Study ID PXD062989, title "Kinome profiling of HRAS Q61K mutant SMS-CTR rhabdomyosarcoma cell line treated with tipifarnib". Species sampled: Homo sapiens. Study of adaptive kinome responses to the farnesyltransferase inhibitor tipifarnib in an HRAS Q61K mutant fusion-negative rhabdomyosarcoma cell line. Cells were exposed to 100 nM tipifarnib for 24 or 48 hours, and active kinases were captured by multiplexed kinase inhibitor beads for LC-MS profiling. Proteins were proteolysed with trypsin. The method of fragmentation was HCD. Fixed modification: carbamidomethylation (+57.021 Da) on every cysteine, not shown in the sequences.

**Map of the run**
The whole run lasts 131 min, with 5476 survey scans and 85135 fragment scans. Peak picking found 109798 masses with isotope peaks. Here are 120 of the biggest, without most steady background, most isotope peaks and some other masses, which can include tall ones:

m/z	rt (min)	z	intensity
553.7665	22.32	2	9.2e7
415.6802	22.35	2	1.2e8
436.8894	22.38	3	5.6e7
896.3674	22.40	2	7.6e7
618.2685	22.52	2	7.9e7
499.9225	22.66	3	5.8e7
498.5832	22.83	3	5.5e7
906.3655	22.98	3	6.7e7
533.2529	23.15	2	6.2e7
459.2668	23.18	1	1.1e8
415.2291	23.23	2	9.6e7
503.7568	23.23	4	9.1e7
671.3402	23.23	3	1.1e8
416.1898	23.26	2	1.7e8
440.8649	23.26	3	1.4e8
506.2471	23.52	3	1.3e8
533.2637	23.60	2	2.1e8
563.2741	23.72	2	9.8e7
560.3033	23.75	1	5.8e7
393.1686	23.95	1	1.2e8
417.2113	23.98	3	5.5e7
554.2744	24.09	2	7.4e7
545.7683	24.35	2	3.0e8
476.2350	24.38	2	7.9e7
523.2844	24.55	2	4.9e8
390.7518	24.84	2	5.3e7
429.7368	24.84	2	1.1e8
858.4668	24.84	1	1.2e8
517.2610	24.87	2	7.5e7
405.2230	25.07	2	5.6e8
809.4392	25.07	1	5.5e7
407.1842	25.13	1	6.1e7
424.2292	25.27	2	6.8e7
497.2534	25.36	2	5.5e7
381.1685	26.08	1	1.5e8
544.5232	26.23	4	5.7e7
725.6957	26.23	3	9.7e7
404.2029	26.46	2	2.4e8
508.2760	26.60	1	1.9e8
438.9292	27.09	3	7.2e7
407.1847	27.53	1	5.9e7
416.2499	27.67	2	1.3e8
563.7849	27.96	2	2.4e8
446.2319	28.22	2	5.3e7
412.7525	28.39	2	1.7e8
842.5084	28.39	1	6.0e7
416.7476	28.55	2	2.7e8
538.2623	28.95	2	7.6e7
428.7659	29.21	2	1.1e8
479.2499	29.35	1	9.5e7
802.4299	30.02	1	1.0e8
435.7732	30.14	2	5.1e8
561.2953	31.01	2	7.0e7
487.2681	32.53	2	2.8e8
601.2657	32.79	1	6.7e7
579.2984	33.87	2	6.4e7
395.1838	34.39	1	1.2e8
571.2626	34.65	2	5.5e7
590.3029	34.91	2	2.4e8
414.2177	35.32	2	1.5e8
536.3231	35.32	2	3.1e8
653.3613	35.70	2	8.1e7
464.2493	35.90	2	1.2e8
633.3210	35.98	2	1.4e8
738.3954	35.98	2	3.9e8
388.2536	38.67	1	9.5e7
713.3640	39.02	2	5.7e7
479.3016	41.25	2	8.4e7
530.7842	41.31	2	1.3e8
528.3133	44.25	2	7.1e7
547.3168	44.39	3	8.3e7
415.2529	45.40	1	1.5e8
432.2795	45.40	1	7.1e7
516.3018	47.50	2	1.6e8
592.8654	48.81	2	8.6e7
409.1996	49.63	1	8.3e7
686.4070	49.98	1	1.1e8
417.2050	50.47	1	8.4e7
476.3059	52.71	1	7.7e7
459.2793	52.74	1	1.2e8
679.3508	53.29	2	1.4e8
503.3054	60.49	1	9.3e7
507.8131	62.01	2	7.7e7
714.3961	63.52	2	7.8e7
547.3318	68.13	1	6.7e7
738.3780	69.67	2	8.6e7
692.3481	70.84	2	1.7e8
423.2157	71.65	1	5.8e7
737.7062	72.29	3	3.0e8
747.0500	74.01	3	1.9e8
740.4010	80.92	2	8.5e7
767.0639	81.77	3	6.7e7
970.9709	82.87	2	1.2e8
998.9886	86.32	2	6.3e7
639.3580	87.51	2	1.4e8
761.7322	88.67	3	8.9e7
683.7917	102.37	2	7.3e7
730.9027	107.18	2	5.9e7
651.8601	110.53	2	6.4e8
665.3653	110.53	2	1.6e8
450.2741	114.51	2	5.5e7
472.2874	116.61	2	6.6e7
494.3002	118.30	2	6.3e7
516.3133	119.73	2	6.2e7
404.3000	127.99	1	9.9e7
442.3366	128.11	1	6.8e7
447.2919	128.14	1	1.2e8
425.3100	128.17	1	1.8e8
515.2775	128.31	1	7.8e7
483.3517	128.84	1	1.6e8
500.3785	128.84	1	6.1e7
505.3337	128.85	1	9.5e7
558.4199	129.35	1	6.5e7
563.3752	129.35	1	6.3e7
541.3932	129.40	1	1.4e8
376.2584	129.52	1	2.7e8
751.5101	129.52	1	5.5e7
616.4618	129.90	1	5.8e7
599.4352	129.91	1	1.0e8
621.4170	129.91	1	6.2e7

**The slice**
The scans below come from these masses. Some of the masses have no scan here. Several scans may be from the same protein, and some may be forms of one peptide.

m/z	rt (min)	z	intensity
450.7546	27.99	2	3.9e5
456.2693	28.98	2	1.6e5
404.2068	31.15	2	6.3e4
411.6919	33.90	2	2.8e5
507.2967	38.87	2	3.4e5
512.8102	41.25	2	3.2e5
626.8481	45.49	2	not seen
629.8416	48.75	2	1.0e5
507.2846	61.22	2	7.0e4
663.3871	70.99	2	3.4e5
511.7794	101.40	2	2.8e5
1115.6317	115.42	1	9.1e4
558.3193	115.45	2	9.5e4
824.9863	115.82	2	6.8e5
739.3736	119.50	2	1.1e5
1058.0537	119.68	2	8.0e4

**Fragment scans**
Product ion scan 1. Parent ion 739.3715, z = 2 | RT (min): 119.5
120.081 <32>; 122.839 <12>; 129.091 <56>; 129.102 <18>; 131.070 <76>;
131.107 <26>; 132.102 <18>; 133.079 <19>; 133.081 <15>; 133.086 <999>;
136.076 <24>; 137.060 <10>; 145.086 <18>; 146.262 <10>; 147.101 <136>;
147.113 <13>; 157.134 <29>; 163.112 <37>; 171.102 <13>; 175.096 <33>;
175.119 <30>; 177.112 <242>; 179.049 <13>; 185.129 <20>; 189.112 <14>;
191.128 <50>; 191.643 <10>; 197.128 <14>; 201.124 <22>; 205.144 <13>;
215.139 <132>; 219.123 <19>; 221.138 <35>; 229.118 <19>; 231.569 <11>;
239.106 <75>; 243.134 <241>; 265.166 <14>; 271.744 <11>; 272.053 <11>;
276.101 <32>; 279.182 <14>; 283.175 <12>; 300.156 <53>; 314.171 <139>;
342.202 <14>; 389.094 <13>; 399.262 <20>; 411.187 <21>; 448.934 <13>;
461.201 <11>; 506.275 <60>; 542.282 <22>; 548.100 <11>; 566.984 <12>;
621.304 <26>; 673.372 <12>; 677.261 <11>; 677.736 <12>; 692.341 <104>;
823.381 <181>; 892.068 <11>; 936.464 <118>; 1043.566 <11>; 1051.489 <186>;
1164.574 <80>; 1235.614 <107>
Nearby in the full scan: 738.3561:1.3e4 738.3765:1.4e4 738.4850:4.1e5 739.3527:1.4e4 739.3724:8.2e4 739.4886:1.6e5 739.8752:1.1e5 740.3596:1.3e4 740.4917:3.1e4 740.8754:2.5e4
Sequences that fit:
  LEALDIMADMLSR (99%)
Protein: Cullin-associated NEDD8-dissociated protein 1 (CAND1, Q86VP6)
Labelled peaks:
b2: 243.134
y9: 1051.489
y7: 823.381
b3: 314.171
a2: 215.139
y8: 936.464
y11: 1235.614
y6: 692.341
y10: 1164.574
y4: 506.275
int ALD: 300.156
y1: 175.119
y5: 621.304
b5: 542.282
int LDI: 342.202

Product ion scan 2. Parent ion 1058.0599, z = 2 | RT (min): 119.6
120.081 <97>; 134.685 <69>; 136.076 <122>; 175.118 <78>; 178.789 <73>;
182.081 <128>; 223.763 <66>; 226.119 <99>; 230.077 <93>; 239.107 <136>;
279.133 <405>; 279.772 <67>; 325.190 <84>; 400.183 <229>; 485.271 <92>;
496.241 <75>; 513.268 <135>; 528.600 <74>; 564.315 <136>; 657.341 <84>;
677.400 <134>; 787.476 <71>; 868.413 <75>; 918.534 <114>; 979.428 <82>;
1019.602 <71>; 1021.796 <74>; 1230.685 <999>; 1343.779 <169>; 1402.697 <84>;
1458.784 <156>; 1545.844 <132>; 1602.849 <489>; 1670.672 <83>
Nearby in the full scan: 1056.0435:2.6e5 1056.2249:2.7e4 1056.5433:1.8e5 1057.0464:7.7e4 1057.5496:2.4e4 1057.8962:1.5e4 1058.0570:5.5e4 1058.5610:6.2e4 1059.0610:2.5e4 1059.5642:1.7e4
Sequences that fit:
  LGDNLGSDLPNTLQIFLER (99%)
Protein: Cullin-associated NEDD8-dissociated protein 1 (CAND1, Q86VP6)
Labelled peaks:
y10: 1230.685
y14: 1602.849
b4: 400.183
y11: 1343.779
y12: 1458.784
y4: 564.315
b5: 513.268
y5: 677.400
y13: 1545.844
y7: 918.534
F immonium: 120.081
int DN: 230.077
a5: 485.271
int LPN: 325.190
y1: 175.118
b5-17: 496.241
b9-17: 868.413
y8: 1019.602

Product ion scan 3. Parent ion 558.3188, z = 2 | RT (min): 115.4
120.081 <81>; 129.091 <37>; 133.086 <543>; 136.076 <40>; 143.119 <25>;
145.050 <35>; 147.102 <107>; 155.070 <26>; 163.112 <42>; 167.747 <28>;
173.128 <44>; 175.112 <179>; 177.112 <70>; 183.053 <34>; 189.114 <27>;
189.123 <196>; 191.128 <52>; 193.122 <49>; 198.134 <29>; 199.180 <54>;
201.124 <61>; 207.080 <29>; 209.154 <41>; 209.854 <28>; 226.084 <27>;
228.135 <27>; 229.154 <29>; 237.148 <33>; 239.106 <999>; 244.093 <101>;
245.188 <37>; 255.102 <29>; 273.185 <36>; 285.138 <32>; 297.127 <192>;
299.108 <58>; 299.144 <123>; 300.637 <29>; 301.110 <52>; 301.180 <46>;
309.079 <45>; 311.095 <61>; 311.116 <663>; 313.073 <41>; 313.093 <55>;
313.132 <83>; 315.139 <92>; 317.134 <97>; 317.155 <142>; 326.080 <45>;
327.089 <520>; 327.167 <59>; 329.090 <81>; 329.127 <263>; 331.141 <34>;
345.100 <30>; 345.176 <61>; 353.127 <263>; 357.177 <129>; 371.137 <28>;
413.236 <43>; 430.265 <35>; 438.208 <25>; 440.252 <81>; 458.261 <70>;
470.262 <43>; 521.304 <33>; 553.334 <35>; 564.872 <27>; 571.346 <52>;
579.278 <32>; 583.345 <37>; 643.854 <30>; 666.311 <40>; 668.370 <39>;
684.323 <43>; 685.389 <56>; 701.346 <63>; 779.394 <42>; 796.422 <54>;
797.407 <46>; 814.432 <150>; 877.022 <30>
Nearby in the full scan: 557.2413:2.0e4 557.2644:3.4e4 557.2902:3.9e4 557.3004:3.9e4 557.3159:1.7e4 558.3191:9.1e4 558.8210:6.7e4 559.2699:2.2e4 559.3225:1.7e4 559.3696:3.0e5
Sequences that fit:
  ISGSILNELIG (90%)
Protein: Cullin-associated NEDD8-dissociated protein 1 (CAND1, Q86VP6)
Labelled peaks:
y2: 189.123
b8: 814.432
b5-18: 440.252
b5: 458.261
b2: 201.124
b4: 345.176
b4-18: 327.167
b7: 685.389
b8-18: 796.422
b6: 571.346
b8-17: 797.407
a2: 173.128
y4-18: 413.236
b6-18: 553.334
a5: 430.265

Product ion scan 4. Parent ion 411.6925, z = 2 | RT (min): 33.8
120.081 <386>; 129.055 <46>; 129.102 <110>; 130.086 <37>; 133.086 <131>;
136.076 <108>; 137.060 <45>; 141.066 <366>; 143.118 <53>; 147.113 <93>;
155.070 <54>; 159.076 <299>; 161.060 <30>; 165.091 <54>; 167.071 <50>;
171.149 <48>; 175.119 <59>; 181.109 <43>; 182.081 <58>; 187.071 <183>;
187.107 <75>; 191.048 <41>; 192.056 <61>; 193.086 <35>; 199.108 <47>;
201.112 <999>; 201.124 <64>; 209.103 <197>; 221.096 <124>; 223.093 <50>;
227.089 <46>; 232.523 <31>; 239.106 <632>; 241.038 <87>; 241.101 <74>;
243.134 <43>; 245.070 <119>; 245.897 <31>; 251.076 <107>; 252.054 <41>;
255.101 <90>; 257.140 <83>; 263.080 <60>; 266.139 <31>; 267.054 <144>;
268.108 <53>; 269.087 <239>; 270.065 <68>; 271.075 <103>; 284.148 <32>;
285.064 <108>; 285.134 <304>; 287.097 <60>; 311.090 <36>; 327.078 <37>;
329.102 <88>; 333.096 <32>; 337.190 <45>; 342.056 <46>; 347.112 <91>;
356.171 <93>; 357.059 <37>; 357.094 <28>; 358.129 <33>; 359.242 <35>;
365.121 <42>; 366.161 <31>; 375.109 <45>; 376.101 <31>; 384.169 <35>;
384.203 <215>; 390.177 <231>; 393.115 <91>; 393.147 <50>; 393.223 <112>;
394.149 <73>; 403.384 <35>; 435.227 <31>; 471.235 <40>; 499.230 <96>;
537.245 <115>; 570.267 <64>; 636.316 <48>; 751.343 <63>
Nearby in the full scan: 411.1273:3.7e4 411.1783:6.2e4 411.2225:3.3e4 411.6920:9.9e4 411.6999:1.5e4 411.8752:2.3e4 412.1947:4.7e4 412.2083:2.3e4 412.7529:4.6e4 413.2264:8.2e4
Sequences that fit:
  ADVFHAY (90%)
Protein: Cullin-associated NEDD8-dissociated protein 1 (CAND1, Q86VP6)
Labelled peaks:
F immonium: 120.081
a2: 159.076
y3: 390.177
b2: 187.071
y4: 537.245
Y immonium: 136.076
b5: 570.267
y6: 751.343
y1: 182.081
y5: 636.316

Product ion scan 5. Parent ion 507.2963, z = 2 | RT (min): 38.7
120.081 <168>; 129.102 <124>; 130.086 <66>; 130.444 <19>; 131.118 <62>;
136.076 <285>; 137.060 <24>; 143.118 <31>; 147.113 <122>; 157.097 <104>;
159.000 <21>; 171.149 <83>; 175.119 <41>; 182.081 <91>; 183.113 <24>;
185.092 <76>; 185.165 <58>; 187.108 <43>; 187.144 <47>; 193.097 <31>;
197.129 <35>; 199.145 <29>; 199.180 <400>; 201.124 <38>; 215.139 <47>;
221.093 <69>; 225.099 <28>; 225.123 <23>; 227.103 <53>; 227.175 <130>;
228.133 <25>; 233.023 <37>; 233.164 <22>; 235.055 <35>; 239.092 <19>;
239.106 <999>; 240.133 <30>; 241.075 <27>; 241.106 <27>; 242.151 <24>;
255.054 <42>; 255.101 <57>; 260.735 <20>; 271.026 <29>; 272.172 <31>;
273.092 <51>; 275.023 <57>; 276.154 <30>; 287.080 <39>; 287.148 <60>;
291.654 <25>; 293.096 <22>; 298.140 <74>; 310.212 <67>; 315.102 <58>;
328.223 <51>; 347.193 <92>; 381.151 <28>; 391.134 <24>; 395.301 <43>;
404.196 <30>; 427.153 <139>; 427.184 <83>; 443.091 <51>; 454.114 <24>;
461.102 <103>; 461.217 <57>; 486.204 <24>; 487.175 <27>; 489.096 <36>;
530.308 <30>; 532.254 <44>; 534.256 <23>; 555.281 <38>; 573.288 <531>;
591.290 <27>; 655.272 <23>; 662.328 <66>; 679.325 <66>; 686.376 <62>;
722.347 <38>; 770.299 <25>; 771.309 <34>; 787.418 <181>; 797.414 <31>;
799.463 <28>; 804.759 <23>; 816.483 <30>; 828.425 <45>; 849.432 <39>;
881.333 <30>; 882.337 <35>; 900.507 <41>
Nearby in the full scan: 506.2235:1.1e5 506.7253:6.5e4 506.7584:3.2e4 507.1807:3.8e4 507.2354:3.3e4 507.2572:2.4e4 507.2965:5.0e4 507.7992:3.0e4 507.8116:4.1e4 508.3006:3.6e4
Sequences that fit:
  LLTIPEAEK (99%)
Protein: Cullin-associated NEDD8-dissociated protein 1 (CAND1, Q86VP6)
Labelled peaks:
y5: 573.288
a2: 199.180
y7: 787.418
b2: 227.175
y1-18: 129.102
y1: 147.113
y3: 347.193
int PEAE: 427.184
int PEA: 298.140
b3-18: 310.212
y1-17: 130.086
y6: 686.376
y5^2: 287.148
b3: 328.223
y8: 900.507
y5-18: 555.281
y2: 276.154

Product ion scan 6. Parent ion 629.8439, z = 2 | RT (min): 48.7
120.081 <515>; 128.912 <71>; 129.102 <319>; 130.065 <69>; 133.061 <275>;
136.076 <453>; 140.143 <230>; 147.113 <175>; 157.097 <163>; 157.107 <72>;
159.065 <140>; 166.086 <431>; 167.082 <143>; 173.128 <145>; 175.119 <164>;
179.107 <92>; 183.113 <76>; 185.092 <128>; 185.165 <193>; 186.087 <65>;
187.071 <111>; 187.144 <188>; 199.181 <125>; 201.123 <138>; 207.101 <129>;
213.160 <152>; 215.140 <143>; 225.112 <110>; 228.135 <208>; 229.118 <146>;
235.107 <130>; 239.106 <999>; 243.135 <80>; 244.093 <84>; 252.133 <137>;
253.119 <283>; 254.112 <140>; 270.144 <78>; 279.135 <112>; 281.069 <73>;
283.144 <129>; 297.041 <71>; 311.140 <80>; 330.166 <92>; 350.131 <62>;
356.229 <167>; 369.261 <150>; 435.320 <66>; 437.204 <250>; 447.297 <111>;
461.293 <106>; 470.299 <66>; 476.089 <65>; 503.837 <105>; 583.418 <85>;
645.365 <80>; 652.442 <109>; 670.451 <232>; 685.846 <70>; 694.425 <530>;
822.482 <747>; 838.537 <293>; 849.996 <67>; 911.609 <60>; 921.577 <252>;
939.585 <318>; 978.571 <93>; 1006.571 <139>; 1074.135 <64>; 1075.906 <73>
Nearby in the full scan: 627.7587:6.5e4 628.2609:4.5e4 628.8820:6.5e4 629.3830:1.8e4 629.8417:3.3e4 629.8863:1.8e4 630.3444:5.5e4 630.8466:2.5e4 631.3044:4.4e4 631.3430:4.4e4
Sequences that fit:
  VIRPLDQPSSF (99%)
Protein: Cullin-associated NEDD8-dissociated protein 1 (CAND1, Q86VP6)
Labelled peaks:
b7: 822.482
b6: 694.425
F immonium: 120.081
y1: 166.086
y2: 253.119
y4: 437.204
a2: 185.165
b2: 213.160
b3: 369.261
b9: 1006.571
y2-18: 235.107
a9: 978.571

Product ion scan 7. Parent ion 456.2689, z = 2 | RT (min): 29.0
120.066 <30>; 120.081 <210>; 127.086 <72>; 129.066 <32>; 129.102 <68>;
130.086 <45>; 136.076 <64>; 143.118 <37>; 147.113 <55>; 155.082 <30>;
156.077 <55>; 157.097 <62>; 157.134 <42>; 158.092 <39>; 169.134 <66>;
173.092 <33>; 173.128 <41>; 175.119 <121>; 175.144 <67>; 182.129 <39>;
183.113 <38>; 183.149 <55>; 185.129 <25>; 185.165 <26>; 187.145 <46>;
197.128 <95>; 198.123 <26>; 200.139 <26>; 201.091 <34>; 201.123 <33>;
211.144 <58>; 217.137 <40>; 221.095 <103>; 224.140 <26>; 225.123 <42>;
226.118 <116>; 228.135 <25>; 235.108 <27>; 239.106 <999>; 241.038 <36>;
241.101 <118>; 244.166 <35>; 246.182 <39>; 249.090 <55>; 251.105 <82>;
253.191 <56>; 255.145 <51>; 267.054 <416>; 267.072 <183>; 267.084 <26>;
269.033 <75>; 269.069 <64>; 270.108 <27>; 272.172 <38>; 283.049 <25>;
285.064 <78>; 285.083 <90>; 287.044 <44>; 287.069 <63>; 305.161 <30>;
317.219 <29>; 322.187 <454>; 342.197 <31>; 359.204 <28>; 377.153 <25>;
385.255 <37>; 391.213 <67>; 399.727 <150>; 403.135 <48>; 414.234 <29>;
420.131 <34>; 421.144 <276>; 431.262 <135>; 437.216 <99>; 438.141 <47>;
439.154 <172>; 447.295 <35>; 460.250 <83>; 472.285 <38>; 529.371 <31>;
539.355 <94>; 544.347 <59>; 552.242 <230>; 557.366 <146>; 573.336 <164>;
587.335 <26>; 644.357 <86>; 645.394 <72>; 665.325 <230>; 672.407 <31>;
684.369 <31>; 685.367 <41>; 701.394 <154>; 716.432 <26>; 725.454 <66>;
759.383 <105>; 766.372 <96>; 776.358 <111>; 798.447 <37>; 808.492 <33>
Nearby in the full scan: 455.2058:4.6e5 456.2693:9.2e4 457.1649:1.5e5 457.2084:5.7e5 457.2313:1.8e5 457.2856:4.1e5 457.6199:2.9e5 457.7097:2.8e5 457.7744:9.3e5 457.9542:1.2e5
Sequences that fit:
  LPQLTSPR (90%)
Protein: Cullin-associated NEDD8-dissociated protein 1 (CAND1, Q86VP6)
Labelled peaks:
y5: 573.336
y6: 701.394
y7^2: 399.727
y1: 175.119
y4: 460.250
y7-17^2: 391.213
b2: 211.144
a2: 183.149
y2-17: 255.145
y1-17: 158.092
y2: 272.172
y7: 798.447
y6-18^2: 342.197
y6-17: 684.369
y3: 359.204

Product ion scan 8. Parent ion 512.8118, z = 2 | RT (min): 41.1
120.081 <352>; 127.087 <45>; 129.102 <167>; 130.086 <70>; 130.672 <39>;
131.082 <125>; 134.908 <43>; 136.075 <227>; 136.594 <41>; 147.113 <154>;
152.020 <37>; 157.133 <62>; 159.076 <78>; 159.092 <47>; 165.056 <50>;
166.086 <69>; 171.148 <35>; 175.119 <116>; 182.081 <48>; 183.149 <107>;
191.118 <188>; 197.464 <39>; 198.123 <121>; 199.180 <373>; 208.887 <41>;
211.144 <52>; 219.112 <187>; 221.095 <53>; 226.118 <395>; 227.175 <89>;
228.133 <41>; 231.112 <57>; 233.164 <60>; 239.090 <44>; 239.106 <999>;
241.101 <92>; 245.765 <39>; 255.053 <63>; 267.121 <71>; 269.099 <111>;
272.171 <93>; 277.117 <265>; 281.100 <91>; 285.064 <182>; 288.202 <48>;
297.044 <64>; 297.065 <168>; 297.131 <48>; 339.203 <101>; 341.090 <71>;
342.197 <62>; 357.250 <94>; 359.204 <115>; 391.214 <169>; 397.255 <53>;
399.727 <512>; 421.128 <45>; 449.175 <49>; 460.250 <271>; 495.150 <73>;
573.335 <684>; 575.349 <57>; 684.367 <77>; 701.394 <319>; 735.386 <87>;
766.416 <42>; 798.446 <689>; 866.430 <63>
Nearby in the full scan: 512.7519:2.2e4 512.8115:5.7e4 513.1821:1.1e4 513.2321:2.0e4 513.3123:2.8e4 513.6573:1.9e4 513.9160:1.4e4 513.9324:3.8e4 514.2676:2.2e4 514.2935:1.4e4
Against scan 7, the neutral mass is about 113.09 Da heavier. Shared peaks include that scan's y1, y2, y3, y4, y5, y6, y7 and y7^2.
Sequences that fit:
  LLPQLTSPR (99%)
Protein: Cullin-associated NEDD8-dissociated protein 1 (CAND1, Q86VP6)
Labelled peaks:
y7: 798.446
y5: 573.335
y7^2: 399.727
a2: 199.180
y6: 701.394
y4: 460.250
y7-17^2: 391.214
y1: 175.119
y3: 359.204
int LPQ: 339.203
y2: 272.171
b2: 227.175
y6-17: 684.367
y6-18^2: 342.197

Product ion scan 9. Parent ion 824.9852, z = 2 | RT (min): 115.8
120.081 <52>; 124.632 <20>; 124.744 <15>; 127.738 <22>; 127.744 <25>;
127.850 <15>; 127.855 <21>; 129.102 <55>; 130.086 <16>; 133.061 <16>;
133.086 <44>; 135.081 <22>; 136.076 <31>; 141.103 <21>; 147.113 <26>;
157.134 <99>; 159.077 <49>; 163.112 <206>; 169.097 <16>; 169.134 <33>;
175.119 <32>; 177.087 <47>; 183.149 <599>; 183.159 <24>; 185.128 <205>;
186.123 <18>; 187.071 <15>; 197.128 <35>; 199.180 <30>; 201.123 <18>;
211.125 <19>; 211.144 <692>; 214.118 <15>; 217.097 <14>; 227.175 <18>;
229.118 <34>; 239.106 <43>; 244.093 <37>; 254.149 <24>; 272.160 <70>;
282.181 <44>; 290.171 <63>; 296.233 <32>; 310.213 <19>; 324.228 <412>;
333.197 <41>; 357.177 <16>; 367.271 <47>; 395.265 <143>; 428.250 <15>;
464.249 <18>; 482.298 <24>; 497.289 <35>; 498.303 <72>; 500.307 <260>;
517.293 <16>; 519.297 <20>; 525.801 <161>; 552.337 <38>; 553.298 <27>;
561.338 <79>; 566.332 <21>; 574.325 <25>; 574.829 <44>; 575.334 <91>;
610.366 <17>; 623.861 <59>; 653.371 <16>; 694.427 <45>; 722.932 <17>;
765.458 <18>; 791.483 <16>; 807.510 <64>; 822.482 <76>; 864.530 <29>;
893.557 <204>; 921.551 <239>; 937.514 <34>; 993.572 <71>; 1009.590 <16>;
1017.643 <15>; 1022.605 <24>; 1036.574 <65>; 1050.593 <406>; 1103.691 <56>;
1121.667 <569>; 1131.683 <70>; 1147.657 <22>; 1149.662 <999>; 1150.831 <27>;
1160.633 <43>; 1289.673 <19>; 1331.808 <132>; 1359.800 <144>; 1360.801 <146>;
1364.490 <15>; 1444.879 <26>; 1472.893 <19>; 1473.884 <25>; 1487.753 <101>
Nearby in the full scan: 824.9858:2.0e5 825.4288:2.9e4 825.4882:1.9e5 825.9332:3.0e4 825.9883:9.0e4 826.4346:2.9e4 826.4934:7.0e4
Sequences that fit:
  IDLRPVLGEGVPILAS (99%)
Protein: Cullin-associated NEDD8-dissociated protein 1 (CAND1, Q86VP6)
Labelled peaks:
b11: 1149.662
a11: 1121.667
int PIL: 324.228
b10: 1050.593
y5: 500.307
b10^2: 525.801
b13 13C: 1360.801
b13: 1359.800
int PILA: 395.265
a13: 1331.808
b11^2: 575.334
b4: 498.303
b9: 993.572
y3-18: 272.160
b7: 807.510
y3: 290.171
b12^2: 623.861
y2-18: 159.077
y2: 177.087
b6: 694.427
int GEG: 244.093
b9^2: 497.289
b2: 229.118
b8: 864.530
int PVLGEG: 553.298
a14: 1444.879
b14 13C: 1473.884
y5-18: 482.298
int GVP: 254.149
a10: 1022.605
b11-18^2: 566.332
int PVL: 310.213
b14: 1472.893
a2: 201.123
int LGEG: 357.177

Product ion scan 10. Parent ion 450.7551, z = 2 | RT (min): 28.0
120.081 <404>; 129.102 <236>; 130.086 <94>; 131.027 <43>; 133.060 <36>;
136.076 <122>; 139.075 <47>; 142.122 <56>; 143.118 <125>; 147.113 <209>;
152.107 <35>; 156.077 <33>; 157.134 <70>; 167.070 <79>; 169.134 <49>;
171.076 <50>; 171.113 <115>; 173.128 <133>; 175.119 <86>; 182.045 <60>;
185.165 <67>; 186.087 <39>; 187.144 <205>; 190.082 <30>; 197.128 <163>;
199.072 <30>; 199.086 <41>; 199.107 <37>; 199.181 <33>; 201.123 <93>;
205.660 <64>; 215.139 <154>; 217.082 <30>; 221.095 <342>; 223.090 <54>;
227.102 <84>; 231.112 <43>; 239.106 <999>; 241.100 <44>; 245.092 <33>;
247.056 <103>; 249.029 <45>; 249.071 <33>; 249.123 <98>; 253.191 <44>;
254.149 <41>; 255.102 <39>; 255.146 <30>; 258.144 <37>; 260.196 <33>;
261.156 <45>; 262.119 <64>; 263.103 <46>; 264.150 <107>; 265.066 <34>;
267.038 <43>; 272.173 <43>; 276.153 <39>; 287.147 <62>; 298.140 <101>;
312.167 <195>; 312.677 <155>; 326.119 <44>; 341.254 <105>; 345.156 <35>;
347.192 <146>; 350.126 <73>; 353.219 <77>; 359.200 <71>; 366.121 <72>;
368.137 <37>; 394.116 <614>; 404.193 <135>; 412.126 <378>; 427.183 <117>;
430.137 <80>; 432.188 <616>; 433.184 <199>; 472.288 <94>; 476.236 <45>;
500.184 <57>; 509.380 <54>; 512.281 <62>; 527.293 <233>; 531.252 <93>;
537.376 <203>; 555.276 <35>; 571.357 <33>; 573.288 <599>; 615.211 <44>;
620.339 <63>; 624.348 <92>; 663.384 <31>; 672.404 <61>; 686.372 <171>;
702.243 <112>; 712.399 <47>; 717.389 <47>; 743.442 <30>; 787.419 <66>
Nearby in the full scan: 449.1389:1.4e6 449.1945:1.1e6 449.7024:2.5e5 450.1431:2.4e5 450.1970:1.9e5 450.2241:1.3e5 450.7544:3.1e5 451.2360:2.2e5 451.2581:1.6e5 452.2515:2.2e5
Against scan 5, this peptide measures about 113.08 Da lighter. The peaks in common include that scan's y1, y2, y3, y5, y5^2, y6 and y7. Shifted by that mass: scan 5's b3 to 215.139 (b2 here).
Sequences that fit:
  LTIPEAEK (99%)
Protein: Cullin-associated NEDD8-dissociated protein 1 (CAND1, Q86VP6)
Labelled peaks:
y5: 573.288
y1-18: 129.102
y1: 147.113
a2: 187.144
y6: 686.372
b2-18: 197.128
b2: 215.139
y3: 347.192
y1-17: 130.086
y7: 787.419
y5^2: 287.147
y4: 476.236
y2: 276.153
y2-18: 258.144
y5-18: 555.276

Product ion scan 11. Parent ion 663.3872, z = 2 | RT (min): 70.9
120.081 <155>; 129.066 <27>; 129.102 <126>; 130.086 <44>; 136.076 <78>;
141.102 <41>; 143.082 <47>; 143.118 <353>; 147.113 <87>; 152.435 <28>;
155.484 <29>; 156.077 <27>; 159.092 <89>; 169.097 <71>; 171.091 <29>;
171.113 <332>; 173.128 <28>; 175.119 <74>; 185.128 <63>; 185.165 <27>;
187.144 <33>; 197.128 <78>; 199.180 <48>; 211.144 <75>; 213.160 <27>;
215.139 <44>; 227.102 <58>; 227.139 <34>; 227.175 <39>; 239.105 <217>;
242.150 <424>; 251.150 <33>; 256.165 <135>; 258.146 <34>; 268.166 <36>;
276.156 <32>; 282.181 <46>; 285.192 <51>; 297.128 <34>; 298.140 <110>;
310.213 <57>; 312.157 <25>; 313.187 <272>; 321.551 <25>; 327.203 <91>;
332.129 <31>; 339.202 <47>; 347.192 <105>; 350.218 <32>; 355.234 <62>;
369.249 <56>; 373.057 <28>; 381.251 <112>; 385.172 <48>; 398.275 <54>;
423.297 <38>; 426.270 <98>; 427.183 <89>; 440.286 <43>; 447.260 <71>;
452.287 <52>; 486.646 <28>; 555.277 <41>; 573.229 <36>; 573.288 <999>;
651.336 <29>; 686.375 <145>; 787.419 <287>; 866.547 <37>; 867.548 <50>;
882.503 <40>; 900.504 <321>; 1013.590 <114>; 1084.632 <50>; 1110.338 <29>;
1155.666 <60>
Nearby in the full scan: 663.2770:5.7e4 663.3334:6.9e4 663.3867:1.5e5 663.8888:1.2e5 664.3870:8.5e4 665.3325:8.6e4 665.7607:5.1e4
Relative to scan 5, this peptide measures about 312.18 Da heavier. Shared peaks include that scan's y1, y2, y3, y5, y6, y7 and y8.
Sequences that fit:
  AVAALLTIPEAEK (99%)
Protein: Cullin-associated NEDD8-dissociated protein 1 (CAND1, Q86VP6)
Labelled peaks:
y5: 573.288
b3: 242.150
a2: 143.118
b2: 171.113
y8: 900.504
y7: 787.419
b4: 313.187
y6: 686.375
int AAL: 256.165
y1-18: 129.102
y9: 1013.590
int PEA: 298.140
y3: 347.192
b5: 426.270
int PEAE: 427.183
y1: 147.113
int LT-18: 197.128
int IP: 211.144
int AL: 185.128
int VAAL: 355.234
y11: 1155.666
int PE: 227.102
int AALL: 369.249
a5: 398.275
a4: 285.192
y10: 1084.632
int LL-28: 199.180
int AA: 143.082
int LT: 215.139
y1-17: 130.086
y5-18: 555.277
int LL: 227.175
y2-18: 258.146
int LT-28: 187.144
y2: 276.156

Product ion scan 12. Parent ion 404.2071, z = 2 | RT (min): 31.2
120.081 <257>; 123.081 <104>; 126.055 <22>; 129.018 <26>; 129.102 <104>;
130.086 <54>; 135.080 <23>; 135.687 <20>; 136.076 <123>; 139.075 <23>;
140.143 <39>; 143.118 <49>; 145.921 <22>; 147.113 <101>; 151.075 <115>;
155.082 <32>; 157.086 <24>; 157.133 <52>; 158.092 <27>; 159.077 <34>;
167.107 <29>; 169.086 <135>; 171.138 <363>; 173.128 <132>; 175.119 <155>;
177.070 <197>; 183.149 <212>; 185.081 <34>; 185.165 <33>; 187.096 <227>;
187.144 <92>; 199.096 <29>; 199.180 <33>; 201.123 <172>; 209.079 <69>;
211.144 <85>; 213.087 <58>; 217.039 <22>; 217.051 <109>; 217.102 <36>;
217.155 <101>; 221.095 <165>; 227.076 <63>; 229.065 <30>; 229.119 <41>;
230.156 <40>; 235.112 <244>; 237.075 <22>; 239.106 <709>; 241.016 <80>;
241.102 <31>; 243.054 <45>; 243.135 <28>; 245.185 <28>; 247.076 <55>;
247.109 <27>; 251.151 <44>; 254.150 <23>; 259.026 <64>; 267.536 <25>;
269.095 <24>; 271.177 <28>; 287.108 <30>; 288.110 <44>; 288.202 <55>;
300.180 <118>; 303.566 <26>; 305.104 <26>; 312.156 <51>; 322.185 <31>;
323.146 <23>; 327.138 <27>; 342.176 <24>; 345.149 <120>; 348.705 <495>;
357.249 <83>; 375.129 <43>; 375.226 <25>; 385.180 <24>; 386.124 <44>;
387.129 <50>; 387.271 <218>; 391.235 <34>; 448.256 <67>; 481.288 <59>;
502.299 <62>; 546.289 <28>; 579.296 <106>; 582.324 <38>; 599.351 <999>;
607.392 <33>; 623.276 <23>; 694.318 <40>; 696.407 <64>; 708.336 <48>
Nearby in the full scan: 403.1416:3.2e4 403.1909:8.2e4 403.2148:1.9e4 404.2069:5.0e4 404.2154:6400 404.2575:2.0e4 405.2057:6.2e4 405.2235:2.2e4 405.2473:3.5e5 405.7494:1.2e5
Sequences that fit:
  VEMGPFK (65%)
Protein: Cullin-associated NEDD8-dissociated protein 1 (CAND1, Q86VP6) (or a close relative), if the peptide is right
Labelled peaks:
F immonium: 120.081
a2: 201.123
y5: 579.296
y1-18: 129.102
y1: 147.113
y4: 448.256
y1-17: 130.086
y6: 708.336
b2: 229.119
y3: 391.235

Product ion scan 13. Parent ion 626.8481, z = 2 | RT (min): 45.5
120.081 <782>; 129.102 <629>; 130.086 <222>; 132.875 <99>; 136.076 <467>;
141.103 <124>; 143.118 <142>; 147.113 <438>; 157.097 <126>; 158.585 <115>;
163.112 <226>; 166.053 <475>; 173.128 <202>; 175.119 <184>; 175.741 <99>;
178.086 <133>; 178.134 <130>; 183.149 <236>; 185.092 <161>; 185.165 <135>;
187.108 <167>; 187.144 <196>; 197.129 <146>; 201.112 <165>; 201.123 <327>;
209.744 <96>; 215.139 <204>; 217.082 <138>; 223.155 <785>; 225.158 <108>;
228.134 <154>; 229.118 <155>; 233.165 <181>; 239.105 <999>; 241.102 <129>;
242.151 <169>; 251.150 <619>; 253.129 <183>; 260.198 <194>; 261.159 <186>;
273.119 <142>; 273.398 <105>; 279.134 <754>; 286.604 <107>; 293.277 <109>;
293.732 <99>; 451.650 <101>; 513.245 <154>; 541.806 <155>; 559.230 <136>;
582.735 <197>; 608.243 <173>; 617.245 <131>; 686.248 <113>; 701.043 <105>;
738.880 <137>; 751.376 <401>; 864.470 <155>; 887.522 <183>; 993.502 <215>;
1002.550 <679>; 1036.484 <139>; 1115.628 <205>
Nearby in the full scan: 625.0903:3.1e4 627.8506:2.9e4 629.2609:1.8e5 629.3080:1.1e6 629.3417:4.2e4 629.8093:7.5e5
Sequences that fit:
  HIDLSGQLELK (99%)
Protein: Cullin-associated NEDD8-dissociated protein 1 (CAND1, Q86VP6)
Labelled peaks:
a2: 223.155
y9: 1002.550
y1-18: 129.102
b2: 251.150
y1: 147.113
b7: 751.376
y1-17: 130.086
b9: 993.502
y10: 1115.628
y2: 260.198
y8: 887.522
int SGQ: 273.119

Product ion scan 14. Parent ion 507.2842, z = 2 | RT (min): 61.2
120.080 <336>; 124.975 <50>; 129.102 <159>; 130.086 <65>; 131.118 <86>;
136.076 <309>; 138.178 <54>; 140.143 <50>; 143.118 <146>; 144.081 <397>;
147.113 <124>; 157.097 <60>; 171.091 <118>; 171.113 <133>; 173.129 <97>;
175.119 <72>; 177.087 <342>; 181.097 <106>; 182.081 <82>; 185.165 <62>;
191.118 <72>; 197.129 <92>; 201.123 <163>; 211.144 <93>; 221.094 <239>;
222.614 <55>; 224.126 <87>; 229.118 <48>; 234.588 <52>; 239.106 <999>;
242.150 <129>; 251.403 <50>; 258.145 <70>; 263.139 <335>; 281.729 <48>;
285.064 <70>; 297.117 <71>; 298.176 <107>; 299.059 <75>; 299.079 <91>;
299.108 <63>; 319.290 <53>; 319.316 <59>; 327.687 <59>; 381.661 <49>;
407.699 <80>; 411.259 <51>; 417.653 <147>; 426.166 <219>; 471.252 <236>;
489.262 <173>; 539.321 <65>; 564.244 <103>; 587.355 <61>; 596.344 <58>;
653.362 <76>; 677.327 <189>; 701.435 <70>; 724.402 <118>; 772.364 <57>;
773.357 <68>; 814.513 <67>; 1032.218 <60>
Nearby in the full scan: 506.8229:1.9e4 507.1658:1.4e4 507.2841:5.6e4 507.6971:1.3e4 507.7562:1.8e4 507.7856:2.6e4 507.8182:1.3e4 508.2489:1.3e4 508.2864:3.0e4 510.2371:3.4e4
Sequences that fit:
  SPLLQGGALSA (90%)
Protein: Cullin-associated NEDD8-dissociated protein 1 (CAND1, Q86VP6)
Labelled peaks:
y2: 177.087
b8: 724.402
b3: 298.176
b7: 653.362
b5: 539.321
a2: 157.097
b6: 596.344
b4: 411.259

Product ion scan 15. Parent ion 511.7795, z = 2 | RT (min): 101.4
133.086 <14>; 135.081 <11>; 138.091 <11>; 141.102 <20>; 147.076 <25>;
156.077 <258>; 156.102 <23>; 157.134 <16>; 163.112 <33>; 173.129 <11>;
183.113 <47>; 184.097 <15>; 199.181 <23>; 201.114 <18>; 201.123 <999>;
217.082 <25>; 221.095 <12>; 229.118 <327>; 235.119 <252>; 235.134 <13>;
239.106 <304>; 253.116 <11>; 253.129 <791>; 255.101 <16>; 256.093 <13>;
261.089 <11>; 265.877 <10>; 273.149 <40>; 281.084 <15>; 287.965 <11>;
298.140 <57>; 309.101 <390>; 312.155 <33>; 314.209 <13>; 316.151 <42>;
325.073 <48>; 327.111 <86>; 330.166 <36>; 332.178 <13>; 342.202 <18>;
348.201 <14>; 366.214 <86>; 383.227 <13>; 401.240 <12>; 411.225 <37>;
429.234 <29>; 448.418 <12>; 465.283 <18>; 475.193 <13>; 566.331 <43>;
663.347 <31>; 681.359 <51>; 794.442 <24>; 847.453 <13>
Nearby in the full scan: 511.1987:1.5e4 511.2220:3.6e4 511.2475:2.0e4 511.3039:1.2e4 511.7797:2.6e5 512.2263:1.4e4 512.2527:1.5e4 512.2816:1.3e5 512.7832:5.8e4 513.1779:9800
Sequences that fit:
  DLLDTVLPH (99%)
Protein: Cullin-associated NEDD8-dissociated protein 1 (CAND1, Q86VP6)
Labelled peaks:
a2: 201.123
y2: 253.129
b2: 229.118
y1: 156.077
y2-18: 235.119
y3: 366.214
int DTV-18: 298.140
y6: 681.359
y5: 566.331
int DTV: 316.151
int LDT: 330.166
int LDT-18: 312.155
y6-18: 663.347
int LDTV: 429.234
int DT: 217.082
y7: 794.442
b3: 342.202
y4: 465.283
y3-18: 348.201
y6-18^2: 332.178
a3: 314.209

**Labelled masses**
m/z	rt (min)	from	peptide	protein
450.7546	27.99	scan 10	LTIPEAEK	CAND1
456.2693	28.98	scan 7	LPQLTSPR	CAND1
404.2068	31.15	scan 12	VEMGPFK (uncertain)	CAND1 (or a close relative), if the peptide is right
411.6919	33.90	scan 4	ADVFHAY	CAND1
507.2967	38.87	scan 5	LLTIPEAEK	CAND1
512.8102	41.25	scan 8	LLPQLTSPR	CAND1
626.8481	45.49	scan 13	HIDLSGQLELK	CAND1
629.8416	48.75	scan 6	VIRPLDQPSSF	CAND1
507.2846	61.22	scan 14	SPLLQGGALSA	CAND1
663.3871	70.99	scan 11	AVAALLTIPEAEK	CAND1
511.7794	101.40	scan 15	DLLDTVLPH	CAND1
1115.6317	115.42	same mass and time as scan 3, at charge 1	ISGSILNELIG	CAND1
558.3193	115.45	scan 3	ISGSILNELIG	CAND1
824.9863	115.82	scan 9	IDLRPVLGEGVPILAS	CAND1
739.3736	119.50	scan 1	LEALDIMADMLSR	CAND1
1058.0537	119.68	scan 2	LGDNLGSDLPNTLQIFLER	CAND1

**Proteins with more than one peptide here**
- Scans 1, 2, 3, 4, 5, 6, 7, 8, 9, 10, 11, 13, 14 and 15: 14 peptides of Cullin-associated NEDD8-dissociated protein 1 (CAND1, Q86VP6). These scans cover residues 152-164, 180-188, 392-398, 549-559, 600-618, 642-657, 730-740, 744-754, 848-858, 1043-1051 and 1179-1191 of its 1230 residues. Scan 12 may belong here too.